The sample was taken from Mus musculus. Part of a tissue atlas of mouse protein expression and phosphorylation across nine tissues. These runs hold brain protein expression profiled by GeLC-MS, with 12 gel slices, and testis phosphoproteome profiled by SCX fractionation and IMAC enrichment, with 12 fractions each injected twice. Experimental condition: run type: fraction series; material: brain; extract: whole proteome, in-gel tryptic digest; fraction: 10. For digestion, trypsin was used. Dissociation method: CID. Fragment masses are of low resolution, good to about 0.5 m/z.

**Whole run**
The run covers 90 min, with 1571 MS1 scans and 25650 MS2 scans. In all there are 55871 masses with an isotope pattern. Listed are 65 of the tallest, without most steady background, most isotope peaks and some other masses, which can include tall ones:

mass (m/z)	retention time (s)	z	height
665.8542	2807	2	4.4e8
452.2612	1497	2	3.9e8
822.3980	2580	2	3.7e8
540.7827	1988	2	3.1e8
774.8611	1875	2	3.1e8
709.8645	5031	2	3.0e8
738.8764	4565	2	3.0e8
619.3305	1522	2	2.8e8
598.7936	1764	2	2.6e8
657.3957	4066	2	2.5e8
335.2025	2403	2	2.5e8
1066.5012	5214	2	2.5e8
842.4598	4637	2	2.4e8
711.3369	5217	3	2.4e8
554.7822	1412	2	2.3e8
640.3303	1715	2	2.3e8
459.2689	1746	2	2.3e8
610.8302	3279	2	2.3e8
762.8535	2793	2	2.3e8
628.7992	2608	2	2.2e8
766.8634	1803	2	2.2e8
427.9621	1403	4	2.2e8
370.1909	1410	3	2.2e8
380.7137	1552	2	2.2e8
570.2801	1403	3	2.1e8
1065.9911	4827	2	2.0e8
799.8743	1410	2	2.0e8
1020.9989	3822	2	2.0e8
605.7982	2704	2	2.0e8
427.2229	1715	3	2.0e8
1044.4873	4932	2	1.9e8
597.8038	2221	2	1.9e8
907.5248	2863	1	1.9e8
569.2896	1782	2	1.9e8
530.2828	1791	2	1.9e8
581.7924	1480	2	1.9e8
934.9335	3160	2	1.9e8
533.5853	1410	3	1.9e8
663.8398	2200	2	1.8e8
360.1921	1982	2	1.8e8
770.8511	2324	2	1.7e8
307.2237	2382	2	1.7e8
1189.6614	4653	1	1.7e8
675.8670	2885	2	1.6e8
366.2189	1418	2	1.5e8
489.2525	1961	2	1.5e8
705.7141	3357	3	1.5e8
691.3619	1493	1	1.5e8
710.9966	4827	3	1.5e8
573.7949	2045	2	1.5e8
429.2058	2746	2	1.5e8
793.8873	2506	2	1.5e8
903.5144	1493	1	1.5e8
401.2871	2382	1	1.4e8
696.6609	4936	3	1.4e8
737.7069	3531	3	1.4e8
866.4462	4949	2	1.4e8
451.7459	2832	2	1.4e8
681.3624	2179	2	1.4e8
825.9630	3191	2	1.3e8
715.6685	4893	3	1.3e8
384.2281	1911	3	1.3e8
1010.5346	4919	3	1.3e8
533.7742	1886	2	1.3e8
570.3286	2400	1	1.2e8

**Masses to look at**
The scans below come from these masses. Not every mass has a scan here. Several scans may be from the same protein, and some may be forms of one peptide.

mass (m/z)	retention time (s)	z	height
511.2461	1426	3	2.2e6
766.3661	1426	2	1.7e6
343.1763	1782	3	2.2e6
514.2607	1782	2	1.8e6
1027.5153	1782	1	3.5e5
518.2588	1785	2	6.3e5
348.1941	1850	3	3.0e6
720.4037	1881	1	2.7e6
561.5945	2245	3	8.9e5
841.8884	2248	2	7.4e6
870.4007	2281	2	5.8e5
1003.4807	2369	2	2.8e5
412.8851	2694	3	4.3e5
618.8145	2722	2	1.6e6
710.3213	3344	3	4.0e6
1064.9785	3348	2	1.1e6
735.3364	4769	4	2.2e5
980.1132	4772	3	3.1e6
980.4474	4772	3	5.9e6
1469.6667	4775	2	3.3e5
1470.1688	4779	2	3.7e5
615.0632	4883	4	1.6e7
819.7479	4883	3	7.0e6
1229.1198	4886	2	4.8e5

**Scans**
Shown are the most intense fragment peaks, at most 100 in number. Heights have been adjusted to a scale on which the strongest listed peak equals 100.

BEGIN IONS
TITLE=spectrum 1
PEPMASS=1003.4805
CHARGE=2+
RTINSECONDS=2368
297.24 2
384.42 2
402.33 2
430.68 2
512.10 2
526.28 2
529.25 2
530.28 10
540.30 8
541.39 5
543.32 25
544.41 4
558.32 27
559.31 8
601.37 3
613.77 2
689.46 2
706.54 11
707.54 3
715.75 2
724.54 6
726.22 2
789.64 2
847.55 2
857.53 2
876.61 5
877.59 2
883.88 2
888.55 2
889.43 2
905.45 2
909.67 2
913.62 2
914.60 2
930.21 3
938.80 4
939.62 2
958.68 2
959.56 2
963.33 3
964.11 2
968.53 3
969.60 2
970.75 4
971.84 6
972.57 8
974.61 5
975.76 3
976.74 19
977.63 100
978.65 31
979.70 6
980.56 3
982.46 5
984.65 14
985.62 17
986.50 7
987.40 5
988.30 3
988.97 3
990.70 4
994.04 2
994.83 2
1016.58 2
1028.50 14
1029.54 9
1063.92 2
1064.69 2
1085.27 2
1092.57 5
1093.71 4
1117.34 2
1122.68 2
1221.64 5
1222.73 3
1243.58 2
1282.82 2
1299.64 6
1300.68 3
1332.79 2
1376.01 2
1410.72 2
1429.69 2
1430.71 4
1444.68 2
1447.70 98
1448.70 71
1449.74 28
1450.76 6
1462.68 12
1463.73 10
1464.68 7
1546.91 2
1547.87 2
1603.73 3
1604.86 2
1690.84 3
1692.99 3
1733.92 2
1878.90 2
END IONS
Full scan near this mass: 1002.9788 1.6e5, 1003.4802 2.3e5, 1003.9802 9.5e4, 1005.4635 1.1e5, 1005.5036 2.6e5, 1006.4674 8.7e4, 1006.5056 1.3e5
Likeliest peptide: KGESGVPEEDTGLYPSSPR at M+1 [0.99]
Protein: LysM and putative peptidoglycan-binding domain-containing protein 1 (Lysmd1, Q9D0E3)
Interpreted peaks: 543.32 y5; 706.54 y6 +Y; 876.61 y8 +GL; 977.63 y9 +T; 1092.57 y10 +D; 1221.64 y11 +E; 1447.70 y13 +PE; 724.54 y13++; 1546.91 y14 +V; 1603.73 y15 +G; 1690.84 y16 +S; 558.32 b6; 1028.50 b10; 1299.64 b13 +TGL; 1462.68 b14 +Y; 526.28 y5-NH3; 959.56 y9-H2O; 1430.71 y13-NH3; 540.30 b6-H2O; 1444.68 b14-H2O; 530.28 a6; 994.04 parent-H2O++; 544.41 y5 isotope; 559.31 b6 isotope; 707.54 y6 isotope; 877.59 y8 isotope; 978.65 y9 isotope; 1029.54 b10 isotope; 1093.71 y10 isotope; 1222.73 y11 isotope; 1300.68 b13 isotope; 1448.70 y13 isotope; 1463.73 b14 isotope; 1547.87 y14 isotope; 1604.86 y15 isotope

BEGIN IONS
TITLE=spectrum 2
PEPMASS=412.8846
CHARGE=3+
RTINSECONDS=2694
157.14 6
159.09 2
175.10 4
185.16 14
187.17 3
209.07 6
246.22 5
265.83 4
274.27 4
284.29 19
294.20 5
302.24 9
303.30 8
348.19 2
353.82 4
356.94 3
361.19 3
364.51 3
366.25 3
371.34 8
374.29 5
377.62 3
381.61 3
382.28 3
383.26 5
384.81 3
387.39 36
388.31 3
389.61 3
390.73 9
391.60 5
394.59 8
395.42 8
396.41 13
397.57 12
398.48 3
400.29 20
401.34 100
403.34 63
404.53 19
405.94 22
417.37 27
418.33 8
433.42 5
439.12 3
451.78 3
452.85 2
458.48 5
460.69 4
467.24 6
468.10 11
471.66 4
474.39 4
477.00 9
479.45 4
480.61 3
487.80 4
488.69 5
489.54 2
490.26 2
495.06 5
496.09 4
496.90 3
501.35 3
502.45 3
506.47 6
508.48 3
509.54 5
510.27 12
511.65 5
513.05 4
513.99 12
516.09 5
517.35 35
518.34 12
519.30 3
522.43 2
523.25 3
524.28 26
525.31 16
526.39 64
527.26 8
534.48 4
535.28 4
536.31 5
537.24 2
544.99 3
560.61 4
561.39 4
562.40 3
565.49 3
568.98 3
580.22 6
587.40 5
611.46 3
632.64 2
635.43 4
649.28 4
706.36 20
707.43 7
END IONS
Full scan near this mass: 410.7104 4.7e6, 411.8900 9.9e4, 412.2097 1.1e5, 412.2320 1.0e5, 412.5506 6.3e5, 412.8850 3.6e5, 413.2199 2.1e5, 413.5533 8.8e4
Likeliest peptide: ALVSYDGLNQR at M+1 [0.99]
Protein: Mammalian ependymin-related protein 1 (Epdr1, Q99M71)
Interpreted peaks: 303.30 y2 +QR; 417.37 y3 +N; 587.40 y5 +GL; 477.00 y8++ +SYD; 526.39 y9++ +V; 185.16 b2 +AL; 284.29 b3 +V; 371.34 b4 +S; 534.48 b5 +Y; 706.36 b7 +DG; 400.29 y3-NH3; 517.35 y9-H2O++; 401.34 b8-H2O++; 418.33 y3 isotope; 707.43 b7 isotope

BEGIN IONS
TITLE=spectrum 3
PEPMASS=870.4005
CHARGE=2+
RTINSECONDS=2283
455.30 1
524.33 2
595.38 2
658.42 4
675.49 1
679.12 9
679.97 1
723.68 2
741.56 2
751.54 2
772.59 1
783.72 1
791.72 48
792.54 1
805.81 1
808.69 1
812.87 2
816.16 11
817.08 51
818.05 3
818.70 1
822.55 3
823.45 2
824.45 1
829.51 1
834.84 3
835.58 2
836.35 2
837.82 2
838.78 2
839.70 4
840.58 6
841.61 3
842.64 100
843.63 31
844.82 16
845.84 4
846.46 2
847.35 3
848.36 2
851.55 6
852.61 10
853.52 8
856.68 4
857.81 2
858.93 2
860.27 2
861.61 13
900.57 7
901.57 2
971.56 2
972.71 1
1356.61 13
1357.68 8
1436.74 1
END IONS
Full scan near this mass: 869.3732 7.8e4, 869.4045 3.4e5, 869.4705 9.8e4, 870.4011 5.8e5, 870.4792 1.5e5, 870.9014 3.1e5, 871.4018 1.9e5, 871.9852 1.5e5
Likeliest peptide: GTPQPC(+57.02)QAPQQWEGR [0.80]
Protein: Mammalian ependymin-related protein 1 (Epdr1, Q99M71), if the peptide is right
Interpreted peaks: 900.57 y7; 971.56 y8 +A; 1356.61 y11 +PC(+57.02)Q; 679.12 y11++; 791.72 y13++ +PQ; 840.58 b8; 658.42 y5-NH3; 822.55 b8-H2O; 741.56 a7; 861.61 parent-H2O++; 841.61 b8 isotope; 901.57 y7 isotope; 972.71 y8 isotope; 1357.68 y11 isotope

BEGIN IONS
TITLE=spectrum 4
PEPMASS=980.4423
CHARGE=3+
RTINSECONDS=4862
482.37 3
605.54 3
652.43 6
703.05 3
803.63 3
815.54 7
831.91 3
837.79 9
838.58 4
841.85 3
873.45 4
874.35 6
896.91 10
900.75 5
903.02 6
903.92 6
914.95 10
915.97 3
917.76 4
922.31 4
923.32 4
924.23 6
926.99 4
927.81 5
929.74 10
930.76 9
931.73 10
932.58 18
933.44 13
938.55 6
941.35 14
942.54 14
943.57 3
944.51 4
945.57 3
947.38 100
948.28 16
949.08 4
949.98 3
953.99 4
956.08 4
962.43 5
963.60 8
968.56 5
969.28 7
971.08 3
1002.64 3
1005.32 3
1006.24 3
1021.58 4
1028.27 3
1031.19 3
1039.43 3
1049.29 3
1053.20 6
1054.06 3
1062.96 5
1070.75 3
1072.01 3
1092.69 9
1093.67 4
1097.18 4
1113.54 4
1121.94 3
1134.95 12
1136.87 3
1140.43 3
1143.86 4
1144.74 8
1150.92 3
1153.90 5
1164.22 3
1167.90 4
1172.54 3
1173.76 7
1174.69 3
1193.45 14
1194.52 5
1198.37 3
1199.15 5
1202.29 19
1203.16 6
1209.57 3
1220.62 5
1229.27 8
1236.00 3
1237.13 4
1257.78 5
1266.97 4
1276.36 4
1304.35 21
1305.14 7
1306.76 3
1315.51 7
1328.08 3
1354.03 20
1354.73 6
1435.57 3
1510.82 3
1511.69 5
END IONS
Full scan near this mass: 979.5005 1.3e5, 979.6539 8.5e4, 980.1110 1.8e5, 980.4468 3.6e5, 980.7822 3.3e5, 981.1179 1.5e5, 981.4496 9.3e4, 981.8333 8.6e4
Likeliest peptide: TMVGFGPEDDHFVAELTYNYGIGDYK at M+1 [0.50]; else TMVGFGPEDDHFVAELTYN(+0.98)YGIGDYK [0.20]
The extra dalton could be deamidation or an isotope peak.
Protein: Glyoxalase domain-containing protein 4 (Glod4, Q9CPV4), if the peptide is right
Interpreted peaks (best match): 482.37 y4; 652.43 y6 +GI; 815.54 y7 +Y; 929.74 y8 +N; 1092.69 y9 +Y; 1306.76 y11 +LT; 1202.29 y21++; 1304.35 y23++ +GF; 1354.03 y24++ +V; 1229.27 b22++; 914.95 b17-H2O++; 1193.45 y10 or y21-H2O++; 1093.67 y9 isotope

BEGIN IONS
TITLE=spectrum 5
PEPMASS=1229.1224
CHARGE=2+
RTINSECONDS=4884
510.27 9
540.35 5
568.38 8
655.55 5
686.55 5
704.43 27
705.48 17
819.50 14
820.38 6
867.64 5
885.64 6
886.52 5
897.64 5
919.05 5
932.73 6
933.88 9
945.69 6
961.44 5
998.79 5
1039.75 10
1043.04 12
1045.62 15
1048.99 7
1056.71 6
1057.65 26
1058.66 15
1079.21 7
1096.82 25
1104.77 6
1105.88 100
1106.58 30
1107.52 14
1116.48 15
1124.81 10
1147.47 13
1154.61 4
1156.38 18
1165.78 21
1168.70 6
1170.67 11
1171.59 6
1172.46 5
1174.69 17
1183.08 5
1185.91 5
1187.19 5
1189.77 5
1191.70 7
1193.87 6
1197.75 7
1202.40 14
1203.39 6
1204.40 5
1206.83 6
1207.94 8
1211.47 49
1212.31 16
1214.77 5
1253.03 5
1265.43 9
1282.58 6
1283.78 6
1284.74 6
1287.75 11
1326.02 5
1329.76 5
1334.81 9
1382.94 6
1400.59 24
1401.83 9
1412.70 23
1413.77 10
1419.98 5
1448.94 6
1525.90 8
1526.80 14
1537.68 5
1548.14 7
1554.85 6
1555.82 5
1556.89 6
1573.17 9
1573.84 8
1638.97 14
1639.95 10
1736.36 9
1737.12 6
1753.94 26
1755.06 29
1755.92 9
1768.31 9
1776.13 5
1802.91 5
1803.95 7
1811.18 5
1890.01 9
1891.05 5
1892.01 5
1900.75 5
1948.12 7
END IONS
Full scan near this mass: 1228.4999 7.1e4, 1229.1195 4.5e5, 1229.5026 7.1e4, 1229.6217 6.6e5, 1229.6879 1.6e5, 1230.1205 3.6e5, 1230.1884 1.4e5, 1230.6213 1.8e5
Likeliest peptide: LLFGHSTEGDILELIDGHFDTK [0.99]
Protein: Enolase-phosphatase E1 (Enoph1, Q8BGB7)
Interpreted peaks: 510.27 y4; 704.43 y6 +GH; 819.50 y7 +D; 1045.62 y9 +LI; 1174.69 y10 +E; 1287.75 y11 +L; 1802.91 y16; 1890.01 y17 +S; 945.69 y17++; 568.38 b5; 655.55 b6 +S; 885.64 b8 +TE; 1057.65 b10 +GD; 1170.67 b11 +I; 1283.78 b12 +L; 1412.70 b13 +E; 1525.90 b14 +L; 1638.97 b15 +I; 1753.94 b16 +D; 1948.12 b18 +GH; 1105.88 b20++ +FD; 1156.38 b21++ +T; 1554.85 y14-H2O; 867.64 b8-H2O; 540.35 a5; 820.38 y7 isotope; 1058.66 b10 isotope; 1171.59 b11 isotope; 1284.74 b12 isotope; 1413.77 b13 isotope; 1639.95 b15 isotope; 1755.06 b16 isotope; 1891.05 y17 isotope

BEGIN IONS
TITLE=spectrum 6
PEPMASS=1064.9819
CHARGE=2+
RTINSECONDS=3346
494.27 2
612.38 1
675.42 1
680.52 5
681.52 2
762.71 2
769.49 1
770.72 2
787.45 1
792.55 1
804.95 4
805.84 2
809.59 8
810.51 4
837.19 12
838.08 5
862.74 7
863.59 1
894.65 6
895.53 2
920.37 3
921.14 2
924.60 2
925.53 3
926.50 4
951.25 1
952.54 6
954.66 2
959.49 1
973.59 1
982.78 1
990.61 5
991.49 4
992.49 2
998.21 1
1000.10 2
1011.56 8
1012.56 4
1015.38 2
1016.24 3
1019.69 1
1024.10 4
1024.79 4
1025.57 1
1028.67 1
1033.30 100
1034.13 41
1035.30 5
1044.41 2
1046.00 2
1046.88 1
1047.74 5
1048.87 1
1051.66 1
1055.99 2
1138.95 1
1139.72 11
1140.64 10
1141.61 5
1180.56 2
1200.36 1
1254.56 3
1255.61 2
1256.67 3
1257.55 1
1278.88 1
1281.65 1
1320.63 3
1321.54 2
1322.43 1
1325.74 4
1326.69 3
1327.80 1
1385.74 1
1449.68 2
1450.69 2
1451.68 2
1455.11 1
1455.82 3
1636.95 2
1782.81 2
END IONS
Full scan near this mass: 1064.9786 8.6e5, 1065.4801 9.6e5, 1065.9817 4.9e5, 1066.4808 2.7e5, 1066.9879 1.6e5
Likeliest peptide: LLDDAM(+15.99)EADKSDEWFATR [0.99]
Protein: Glyoxalase domain-containing protein 4 (Glod4, Q9CPV4)
Interpreted peaks: 680.52 y5; 809.59 y6 +E; 924.60 y7 +D; 1011.56 y8 +S; 1139.72 y9 +K; 1325.74 y11 +AD; 837.19 y14++ +AM(+15.99)E; 894.65 y15++ +D; 990.61 b9; 1320.63 b12 +KSD; 681.52 y5 isotope; 810.51 y6 isotope; 1012.56 y8 isotope; 1140.64 y9 isotope; 1321.54 b12 isotope; 1326.69 y11 isotope

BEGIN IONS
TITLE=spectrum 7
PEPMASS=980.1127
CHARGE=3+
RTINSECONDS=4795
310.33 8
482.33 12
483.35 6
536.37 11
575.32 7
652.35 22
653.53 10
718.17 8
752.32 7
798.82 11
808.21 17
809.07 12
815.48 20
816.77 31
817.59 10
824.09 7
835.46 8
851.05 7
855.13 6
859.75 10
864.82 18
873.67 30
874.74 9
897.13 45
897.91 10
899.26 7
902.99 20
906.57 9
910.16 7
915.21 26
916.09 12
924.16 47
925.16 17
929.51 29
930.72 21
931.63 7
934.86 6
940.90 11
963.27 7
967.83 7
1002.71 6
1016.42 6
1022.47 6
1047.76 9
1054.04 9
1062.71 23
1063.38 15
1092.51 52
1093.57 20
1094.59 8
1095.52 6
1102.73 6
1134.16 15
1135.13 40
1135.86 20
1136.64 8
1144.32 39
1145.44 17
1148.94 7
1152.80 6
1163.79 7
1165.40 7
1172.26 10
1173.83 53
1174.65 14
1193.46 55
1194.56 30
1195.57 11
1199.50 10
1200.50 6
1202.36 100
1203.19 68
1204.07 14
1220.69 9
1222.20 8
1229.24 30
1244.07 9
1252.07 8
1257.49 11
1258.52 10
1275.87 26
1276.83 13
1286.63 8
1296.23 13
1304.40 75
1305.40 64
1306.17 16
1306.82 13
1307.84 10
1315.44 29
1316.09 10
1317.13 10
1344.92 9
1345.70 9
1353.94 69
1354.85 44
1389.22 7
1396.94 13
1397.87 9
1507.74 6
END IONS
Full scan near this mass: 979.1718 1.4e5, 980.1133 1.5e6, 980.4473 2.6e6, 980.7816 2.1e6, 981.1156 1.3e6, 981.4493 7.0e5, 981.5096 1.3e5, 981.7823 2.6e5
Likeliest peptide: TMVGFGPEDDHFVAELTYNYGIGDYK [0.99]
Protein: Glyoxalase domain-containing protein 4 (Glod4, Q9CPV4)
Interpreted peaks: 310.33 y2 +YK; 482.33 y4 +GD; 652.35 y6 +GI; 815.48 y7 +Y; 929.51 y8 +N; 1092.51 y9 +Y; 1193.46 y10 +T; 1173.83 y20++; 1202.36 y21++ +G; 1275.87 y22++ +F; 851.05 y22+++; 1304.40 y23++ +G; 1353.94 y24++ +V; 902.99 y24+++; 536.37 b5; 752.32 b14++; 816.77 b15++ +E; 873.67 b16++ +L; 924.16 b17++ +T; 1062.71 b19++ +YN; 1144.32 b20++ +Y; 1229.24 b22++ +GI; 1257.49 b23++ +G; 1396.94 b25++ +DY; 575.32 b6-H2O; 1135.13 b20-H2O++; 1306.82 y11 or b24-NH3++; 1315.44 b24++ or b12-H2O; 653.53 y6 isotope; 1093.57 y9 isotope; 1194.56 y10 isotope

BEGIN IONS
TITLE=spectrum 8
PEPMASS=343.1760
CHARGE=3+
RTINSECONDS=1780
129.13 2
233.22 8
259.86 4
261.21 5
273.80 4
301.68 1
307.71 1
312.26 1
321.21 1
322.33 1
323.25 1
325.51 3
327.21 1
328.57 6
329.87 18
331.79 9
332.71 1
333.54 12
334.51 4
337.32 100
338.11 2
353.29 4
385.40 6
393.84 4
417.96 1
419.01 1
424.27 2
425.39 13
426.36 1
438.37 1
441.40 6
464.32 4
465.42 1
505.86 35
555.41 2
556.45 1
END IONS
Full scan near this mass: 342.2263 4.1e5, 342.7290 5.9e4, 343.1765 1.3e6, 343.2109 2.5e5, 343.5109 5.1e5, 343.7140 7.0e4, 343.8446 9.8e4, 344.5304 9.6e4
Likeliest peptide: QLQGHMWK [0.95]
Protein: Enolase-phosphatase E1 (Enoph1, Q8BGB7)
Interpreted peaks: 333.54 y2 +WK; 464.32 y3 +M; 329.87 y5++ +GH; 393.84 y6++ +Q; 129.13 y1-H2O; 353.29 b3-NH3; 273.80 b5-H2O++; 337.32 parent-H2O+++; 465.42 y3 isotope

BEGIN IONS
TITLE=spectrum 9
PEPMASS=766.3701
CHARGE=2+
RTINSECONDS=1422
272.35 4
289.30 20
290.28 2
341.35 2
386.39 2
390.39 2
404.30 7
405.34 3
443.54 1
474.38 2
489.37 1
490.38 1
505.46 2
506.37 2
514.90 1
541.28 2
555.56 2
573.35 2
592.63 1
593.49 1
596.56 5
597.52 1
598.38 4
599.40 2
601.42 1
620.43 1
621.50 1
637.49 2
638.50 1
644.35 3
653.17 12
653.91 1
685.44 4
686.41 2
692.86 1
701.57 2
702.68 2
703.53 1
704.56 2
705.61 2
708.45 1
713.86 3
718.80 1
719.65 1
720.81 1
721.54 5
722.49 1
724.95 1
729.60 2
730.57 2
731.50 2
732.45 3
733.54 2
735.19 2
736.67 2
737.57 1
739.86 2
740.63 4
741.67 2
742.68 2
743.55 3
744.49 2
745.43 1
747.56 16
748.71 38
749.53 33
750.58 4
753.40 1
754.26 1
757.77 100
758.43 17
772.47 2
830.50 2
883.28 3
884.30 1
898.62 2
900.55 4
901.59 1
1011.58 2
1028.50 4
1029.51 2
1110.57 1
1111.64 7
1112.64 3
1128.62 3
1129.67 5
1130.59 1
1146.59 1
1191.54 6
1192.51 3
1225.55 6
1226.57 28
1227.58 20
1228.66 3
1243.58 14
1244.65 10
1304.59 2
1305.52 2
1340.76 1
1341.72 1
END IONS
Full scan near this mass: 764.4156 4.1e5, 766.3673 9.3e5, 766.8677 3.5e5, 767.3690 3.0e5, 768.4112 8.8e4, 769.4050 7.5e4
Likeliest peptide: QVLYQQSSGHN(+0.98)NR [0.95]
Protein: Mammalian ependymin-related protein 1 (Epdr1, Q99M71)
Interpreted peaks: 289.30 y2 +NR; 404.30 y3 +N(+0.98); 541.28 y4 +H; 598.38 y5 +G; 685.44 y6 +S; 772.47 y7 +S; 900.55 y8 +Q; 1028.50 y9 +Q; 1191.54 y10 +Y; 653.17 y11++ +L; 1128.62 b10; 1243.58 b11 +N(+0.98); 743.55 b6-NH3; 830.50 b7-NH3; 1111.64 b10-NH3; 1226.57 b11-NH3; 732.45 a6; 757.77 parent-H2O++; 599.40 y5 isotope; 686.41 y6 isotope; 744.49 b6-NH3 isotope; 901.59 y8 isotope; 1029.51 y9 isotope; 1112.64 b10-NH3 isotope; 1192.51 y10 isotope; 1227.58 b11-NH3 isotope; 1244.65 b11 isotope

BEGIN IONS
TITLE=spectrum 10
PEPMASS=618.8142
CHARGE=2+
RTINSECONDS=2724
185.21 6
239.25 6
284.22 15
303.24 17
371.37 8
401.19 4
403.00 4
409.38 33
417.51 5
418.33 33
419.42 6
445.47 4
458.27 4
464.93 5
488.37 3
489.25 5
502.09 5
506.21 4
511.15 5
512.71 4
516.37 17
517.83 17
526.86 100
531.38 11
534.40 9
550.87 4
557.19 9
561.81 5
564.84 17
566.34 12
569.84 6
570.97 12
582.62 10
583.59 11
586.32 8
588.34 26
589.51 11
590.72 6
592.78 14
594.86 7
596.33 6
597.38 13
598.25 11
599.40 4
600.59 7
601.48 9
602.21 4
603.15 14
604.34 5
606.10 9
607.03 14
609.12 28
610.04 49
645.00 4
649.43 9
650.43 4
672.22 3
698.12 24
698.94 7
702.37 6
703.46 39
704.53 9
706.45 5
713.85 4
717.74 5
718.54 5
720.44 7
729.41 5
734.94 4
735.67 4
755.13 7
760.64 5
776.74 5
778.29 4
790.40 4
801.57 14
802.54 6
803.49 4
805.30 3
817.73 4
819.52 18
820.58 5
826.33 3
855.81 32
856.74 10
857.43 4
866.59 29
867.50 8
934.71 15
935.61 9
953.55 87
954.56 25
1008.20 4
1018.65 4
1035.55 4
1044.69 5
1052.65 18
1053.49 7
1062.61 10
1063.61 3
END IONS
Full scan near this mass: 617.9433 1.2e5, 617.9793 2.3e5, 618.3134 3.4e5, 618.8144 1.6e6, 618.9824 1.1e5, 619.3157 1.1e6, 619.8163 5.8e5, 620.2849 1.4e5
Likeliest peptide: ALVSYDGLN(+0.98)QR [0.95]
Protein: Mammalian ependymin-related protein 1 (Epdr1, Q99M71)
Interpreted peaks: 303.24 y2 +QR; 418.33 y3 +N(+0.98); 531.38 y4 +L; 588.34 y5 +G; 703.46 y6 +D; 866.59 y7 +Y; 953.55 y8 +S; 1052.65 y9 +V; 526.86 y9++; 583.59 y10++ +L; 185.21 b2 +AL; 284.22 b3 +V; 371.37 b4 +S; 534.40 b5 +Y; 649.43 b6 +D; 706.45 b7 +G; 819.52 b8 +L; 934.71 b9 +N(+0.98); 1062.61 b10 +Q; 1035.55 y9-NH3; 516.37 b5-H2O; 801.57 b8-H2O; 1044.69 b10-H2O; 610.04 parent-H2O++; 419.42 y3 isotope; 589.51 y5 isotope; 650.43 b6 isotope; 704.53 y6 isotope; 802.54 b8-H2O isotope; 820.58 b8 isotope; 867.50 y7 isotope; 935.61 b9 isotope; 954.56 y8 isotope; 1053.49 y9 isotope; 1063.61 b10 isotope

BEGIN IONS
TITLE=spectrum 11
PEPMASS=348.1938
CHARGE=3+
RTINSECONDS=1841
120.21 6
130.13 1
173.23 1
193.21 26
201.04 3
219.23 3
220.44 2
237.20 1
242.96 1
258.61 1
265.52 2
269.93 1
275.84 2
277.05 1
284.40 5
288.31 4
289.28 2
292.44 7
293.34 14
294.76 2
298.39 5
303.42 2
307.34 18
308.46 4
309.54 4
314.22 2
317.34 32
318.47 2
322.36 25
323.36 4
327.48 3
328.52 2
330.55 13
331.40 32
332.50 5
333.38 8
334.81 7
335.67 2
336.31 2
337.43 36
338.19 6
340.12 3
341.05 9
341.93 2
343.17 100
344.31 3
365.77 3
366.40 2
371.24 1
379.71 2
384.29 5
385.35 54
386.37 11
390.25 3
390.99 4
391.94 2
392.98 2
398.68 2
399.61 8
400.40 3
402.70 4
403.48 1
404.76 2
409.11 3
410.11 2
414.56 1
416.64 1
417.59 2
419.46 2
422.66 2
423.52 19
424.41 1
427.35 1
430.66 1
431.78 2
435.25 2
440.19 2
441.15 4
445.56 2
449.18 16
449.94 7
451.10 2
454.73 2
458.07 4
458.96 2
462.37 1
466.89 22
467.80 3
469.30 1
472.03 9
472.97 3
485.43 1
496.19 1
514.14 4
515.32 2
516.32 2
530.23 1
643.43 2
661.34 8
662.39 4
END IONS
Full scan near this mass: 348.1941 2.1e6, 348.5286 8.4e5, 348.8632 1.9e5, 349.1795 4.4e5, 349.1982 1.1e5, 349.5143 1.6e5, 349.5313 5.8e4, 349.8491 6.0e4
Likeliest peptide: DRIEEKPR [0.50]
Protein: Zinc finger CCCH domain-containing protein 13 (Zc3h13, E9Q784), if the peptide is right
Interpreted peaks: 385.35 b3 +DRI; 193.21 b3++; 514.14 b4 +E; 643.43 b5 +E; 322.36 b5++

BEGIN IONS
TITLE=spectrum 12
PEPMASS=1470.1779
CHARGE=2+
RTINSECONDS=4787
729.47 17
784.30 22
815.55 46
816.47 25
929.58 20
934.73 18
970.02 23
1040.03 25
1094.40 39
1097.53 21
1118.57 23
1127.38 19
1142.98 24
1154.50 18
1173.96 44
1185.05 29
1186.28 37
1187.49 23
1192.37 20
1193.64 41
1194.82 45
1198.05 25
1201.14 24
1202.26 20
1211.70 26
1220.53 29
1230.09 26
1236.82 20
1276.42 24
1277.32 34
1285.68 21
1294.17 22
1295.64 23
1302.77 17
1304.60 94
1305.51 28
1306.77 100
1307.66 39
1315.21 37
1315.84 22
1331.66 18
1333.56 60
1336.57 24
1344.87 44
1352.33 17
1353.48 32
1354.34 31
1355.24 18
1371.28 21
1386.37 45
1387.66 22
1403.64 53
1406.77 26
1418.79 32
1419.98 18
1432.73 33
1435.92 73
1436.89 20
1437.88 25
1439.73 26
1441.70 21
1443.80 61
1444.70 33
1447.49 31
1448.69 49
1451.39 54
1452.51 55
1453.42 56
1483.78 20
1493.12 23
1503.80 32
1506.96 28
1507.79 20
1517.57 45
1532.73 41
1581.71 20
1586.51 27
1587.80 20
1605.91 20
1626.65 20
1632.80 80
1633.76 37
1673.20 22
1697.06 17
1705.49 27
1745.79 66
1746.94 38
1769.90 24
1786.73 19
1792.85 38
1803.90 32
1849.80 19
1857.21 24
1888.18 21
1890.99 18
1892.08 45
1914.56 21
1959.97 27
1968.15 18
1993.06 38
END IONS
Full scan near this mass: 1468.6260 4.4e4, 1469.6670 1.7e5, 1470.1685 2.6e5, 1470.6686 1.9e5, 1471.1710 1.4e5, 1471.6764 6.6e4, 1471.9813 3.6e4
Likeliest peptide: TMVGFGPEDDHFVAELTYNYGIGDYK at M+1 [0.80]; else TMVGFGPEDDHFVAELTYN(+0.98)YGIGDYK [0.20]
The extra dalton could be deamidation or an isotope peak.
Protein: Glyoxalase domain-containing protein 4 (Glod4, Q9CPV4)
Interpreted peaks (best match): 815.55 y7; 929.58 y8 +N; 1193.64 y10 +TY; 1306.77 y11 +L; 1435.92 y12 +E; 1506.96 y13 +A; 1605.91 y14 +V; 1173.96 y20++; 934.73 b9; 1333.56 b12 +DHF; 1432.73 b13 +V; 1503.80 b14 +A; 1632.80 b15 +E; 1745.79 b16 +L; 816.47 y7 isotope; 1307.66 y11 isotope; 1436.89 y12 isotope; 1507.79 y13 isotope; 1633.76 b15 isotope; 1746.94 b16 isotope

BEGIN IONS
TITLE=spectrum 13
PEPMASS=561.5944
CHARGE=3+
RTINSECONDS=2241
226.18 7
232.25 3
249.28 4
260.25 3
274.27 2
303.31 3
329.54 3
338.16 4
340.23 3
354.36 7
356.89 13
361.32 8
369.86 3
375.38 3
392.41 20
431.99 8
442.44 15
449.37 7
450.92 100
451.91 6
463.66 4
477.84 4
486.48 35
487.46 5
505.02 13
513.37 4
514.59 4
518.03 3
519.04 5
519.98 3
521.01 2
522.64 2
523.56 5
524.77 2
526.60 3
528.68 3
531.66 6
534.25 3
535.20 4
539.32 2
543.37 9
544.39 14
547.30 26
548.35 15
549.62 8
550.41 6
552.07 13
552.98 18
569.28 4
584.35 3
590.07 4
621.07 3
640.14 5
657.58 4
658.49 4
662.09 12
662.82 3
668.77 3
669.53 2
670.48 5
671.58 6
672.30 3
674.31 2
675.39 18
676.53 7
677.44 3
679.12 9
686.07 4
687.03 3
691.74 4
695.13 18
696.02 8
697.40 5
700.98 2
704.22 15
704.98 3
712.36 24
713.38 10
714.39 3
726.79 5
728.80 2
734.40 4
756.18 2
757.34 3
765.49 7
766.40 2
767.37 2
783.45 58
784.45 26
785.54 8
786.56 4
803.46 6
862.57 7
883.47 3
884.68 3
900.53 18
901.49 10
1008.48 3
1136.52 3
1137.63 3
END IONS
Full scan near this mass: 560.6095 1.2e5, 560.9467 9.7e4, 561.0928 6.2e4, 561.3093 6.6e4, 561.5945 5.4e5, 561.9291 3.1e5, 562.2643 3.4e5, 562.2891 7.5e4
Likeliest peptide: TPQPC(+57.02)QAPQQWEGR [0.99]
Protein: Mammalian ependymin-related protein 1 (Epdr1, Q99M71)
Interpreted peaks: 232.25 y2 +GR; 361.32 y3 +E; 547.30 y4 +W; 675.39 y5 +Q; 803.46 y6 +Q; 900.53 y7 +P; 450.92 y7++; 486.48 y8++ +A; 679.12 y11++ +PC(+57.02)Q; 584.35 b5; 712.36 b6 +Q; 356.89 b6++; 783.45 b7 +A; 392.41 b7++; 1008.48 b9 +PQ; 505.02 b9++; 1136.52 b10 +Q; 662.09 b11++ +W; 676.53 y5 isotope; 713.38 b6 isotope; 784.45 b7 isotope; 901.49 y7 isotope

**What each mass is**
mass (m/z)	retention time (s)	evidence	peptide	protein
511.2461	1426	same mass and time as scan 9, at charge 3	QVLYQQSSGHN(+0.98)NR	Epdr1
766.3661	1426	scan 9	QVLYQQSSGHN(+0.98)NR	Epdr1
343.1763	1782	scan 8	QLQGHMWK	Enoph1
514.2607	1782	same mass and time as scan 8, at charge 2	QLQGHMWK	Enoph1
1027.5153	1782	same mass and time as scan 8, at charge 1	QLQGHMWK	Enoph1
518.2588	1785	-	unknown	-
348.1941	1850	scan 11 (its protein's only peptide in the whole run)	DRIEEKPR (uncertain)	Zc3h13, if the peptide is right (rests on one peptide)
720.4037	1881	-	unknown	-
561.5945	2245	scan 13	TPQPC(+57.02)QAPQQWEGR	Epdr1
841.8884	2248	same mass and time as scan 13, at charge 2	TPQPC(+57.02)QAPQQWEGR	Epdr1
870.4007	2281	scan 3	GTPQPC(+57.02)QAPQQWEGR (uncertain)	Epdr1, if the peptide is right
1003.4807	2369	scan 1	KGESGVPEEDTGLYPSSPR at M+1	Lysmd1
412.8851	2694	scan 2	ALVSYDGLNQR at M+1	Epdr1
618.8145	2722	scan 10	ALVSYDGLN(+0.98)QR	Epdr1
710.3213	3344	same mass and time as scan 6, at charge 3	LLDDAM(+15.99)EADKSDEWFATR	Glod4
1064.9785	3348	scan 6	LLDDAM(+15.99)EADKSDEWFATR	Glod4
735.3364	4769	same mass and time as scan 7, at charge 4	TMVGFGPEDDHFVAELTYNYGIGDYK	Glod4
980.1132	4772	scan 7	TMVGFGPEDDHFVAELTYNYGIGDYK	Glod4
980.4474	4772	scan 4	TMVGFGPEDDHFVAELTYNYGIGDYK at M+1 (only a guess)	Glod4, if the peptide is right
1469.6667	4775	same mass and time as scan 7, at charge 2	TMVGFGPEDDHFVAELTYNYGIGDYK	Glod4
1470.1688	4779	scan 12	TMVGFGPEDDHFVAELTYNYGIGDYK at M+1 (uncertain)	Glod4
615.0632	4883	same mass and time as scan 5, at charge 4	LLFGHSTEGDILELIDGHFDTK	Enoph1
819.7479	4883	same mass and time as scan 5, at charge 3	LLFGHSTEGDILELIDGHFDTK	Enoph1
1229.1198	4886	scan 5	LLFGHSTEGDILELIDGHFDTK	Enoph1

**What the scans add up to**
- Scans 2, 9, 10 and 13: 3 peptides of Mammalian ependymin-related protein 1 (Epdr1, Q99M71). These scans cover residues 38-75 of its 224 residues. Scan 3 may belong here too.
- Scans 5 and 8: 2 peptides of Enolase-phosphatase E1 (Enoph1, Q8BGB7). These scans cover residues 109-116 and 159-180 of its 257 residues.
- Scans 6, 7 and 12: 2 peptides of Glyoxalase domain-containing protein 4 (Glod4, Q9CPV4). These scans cover residues 56-81 and 274-291 of its 298 residues. Scan 4 may belong here too.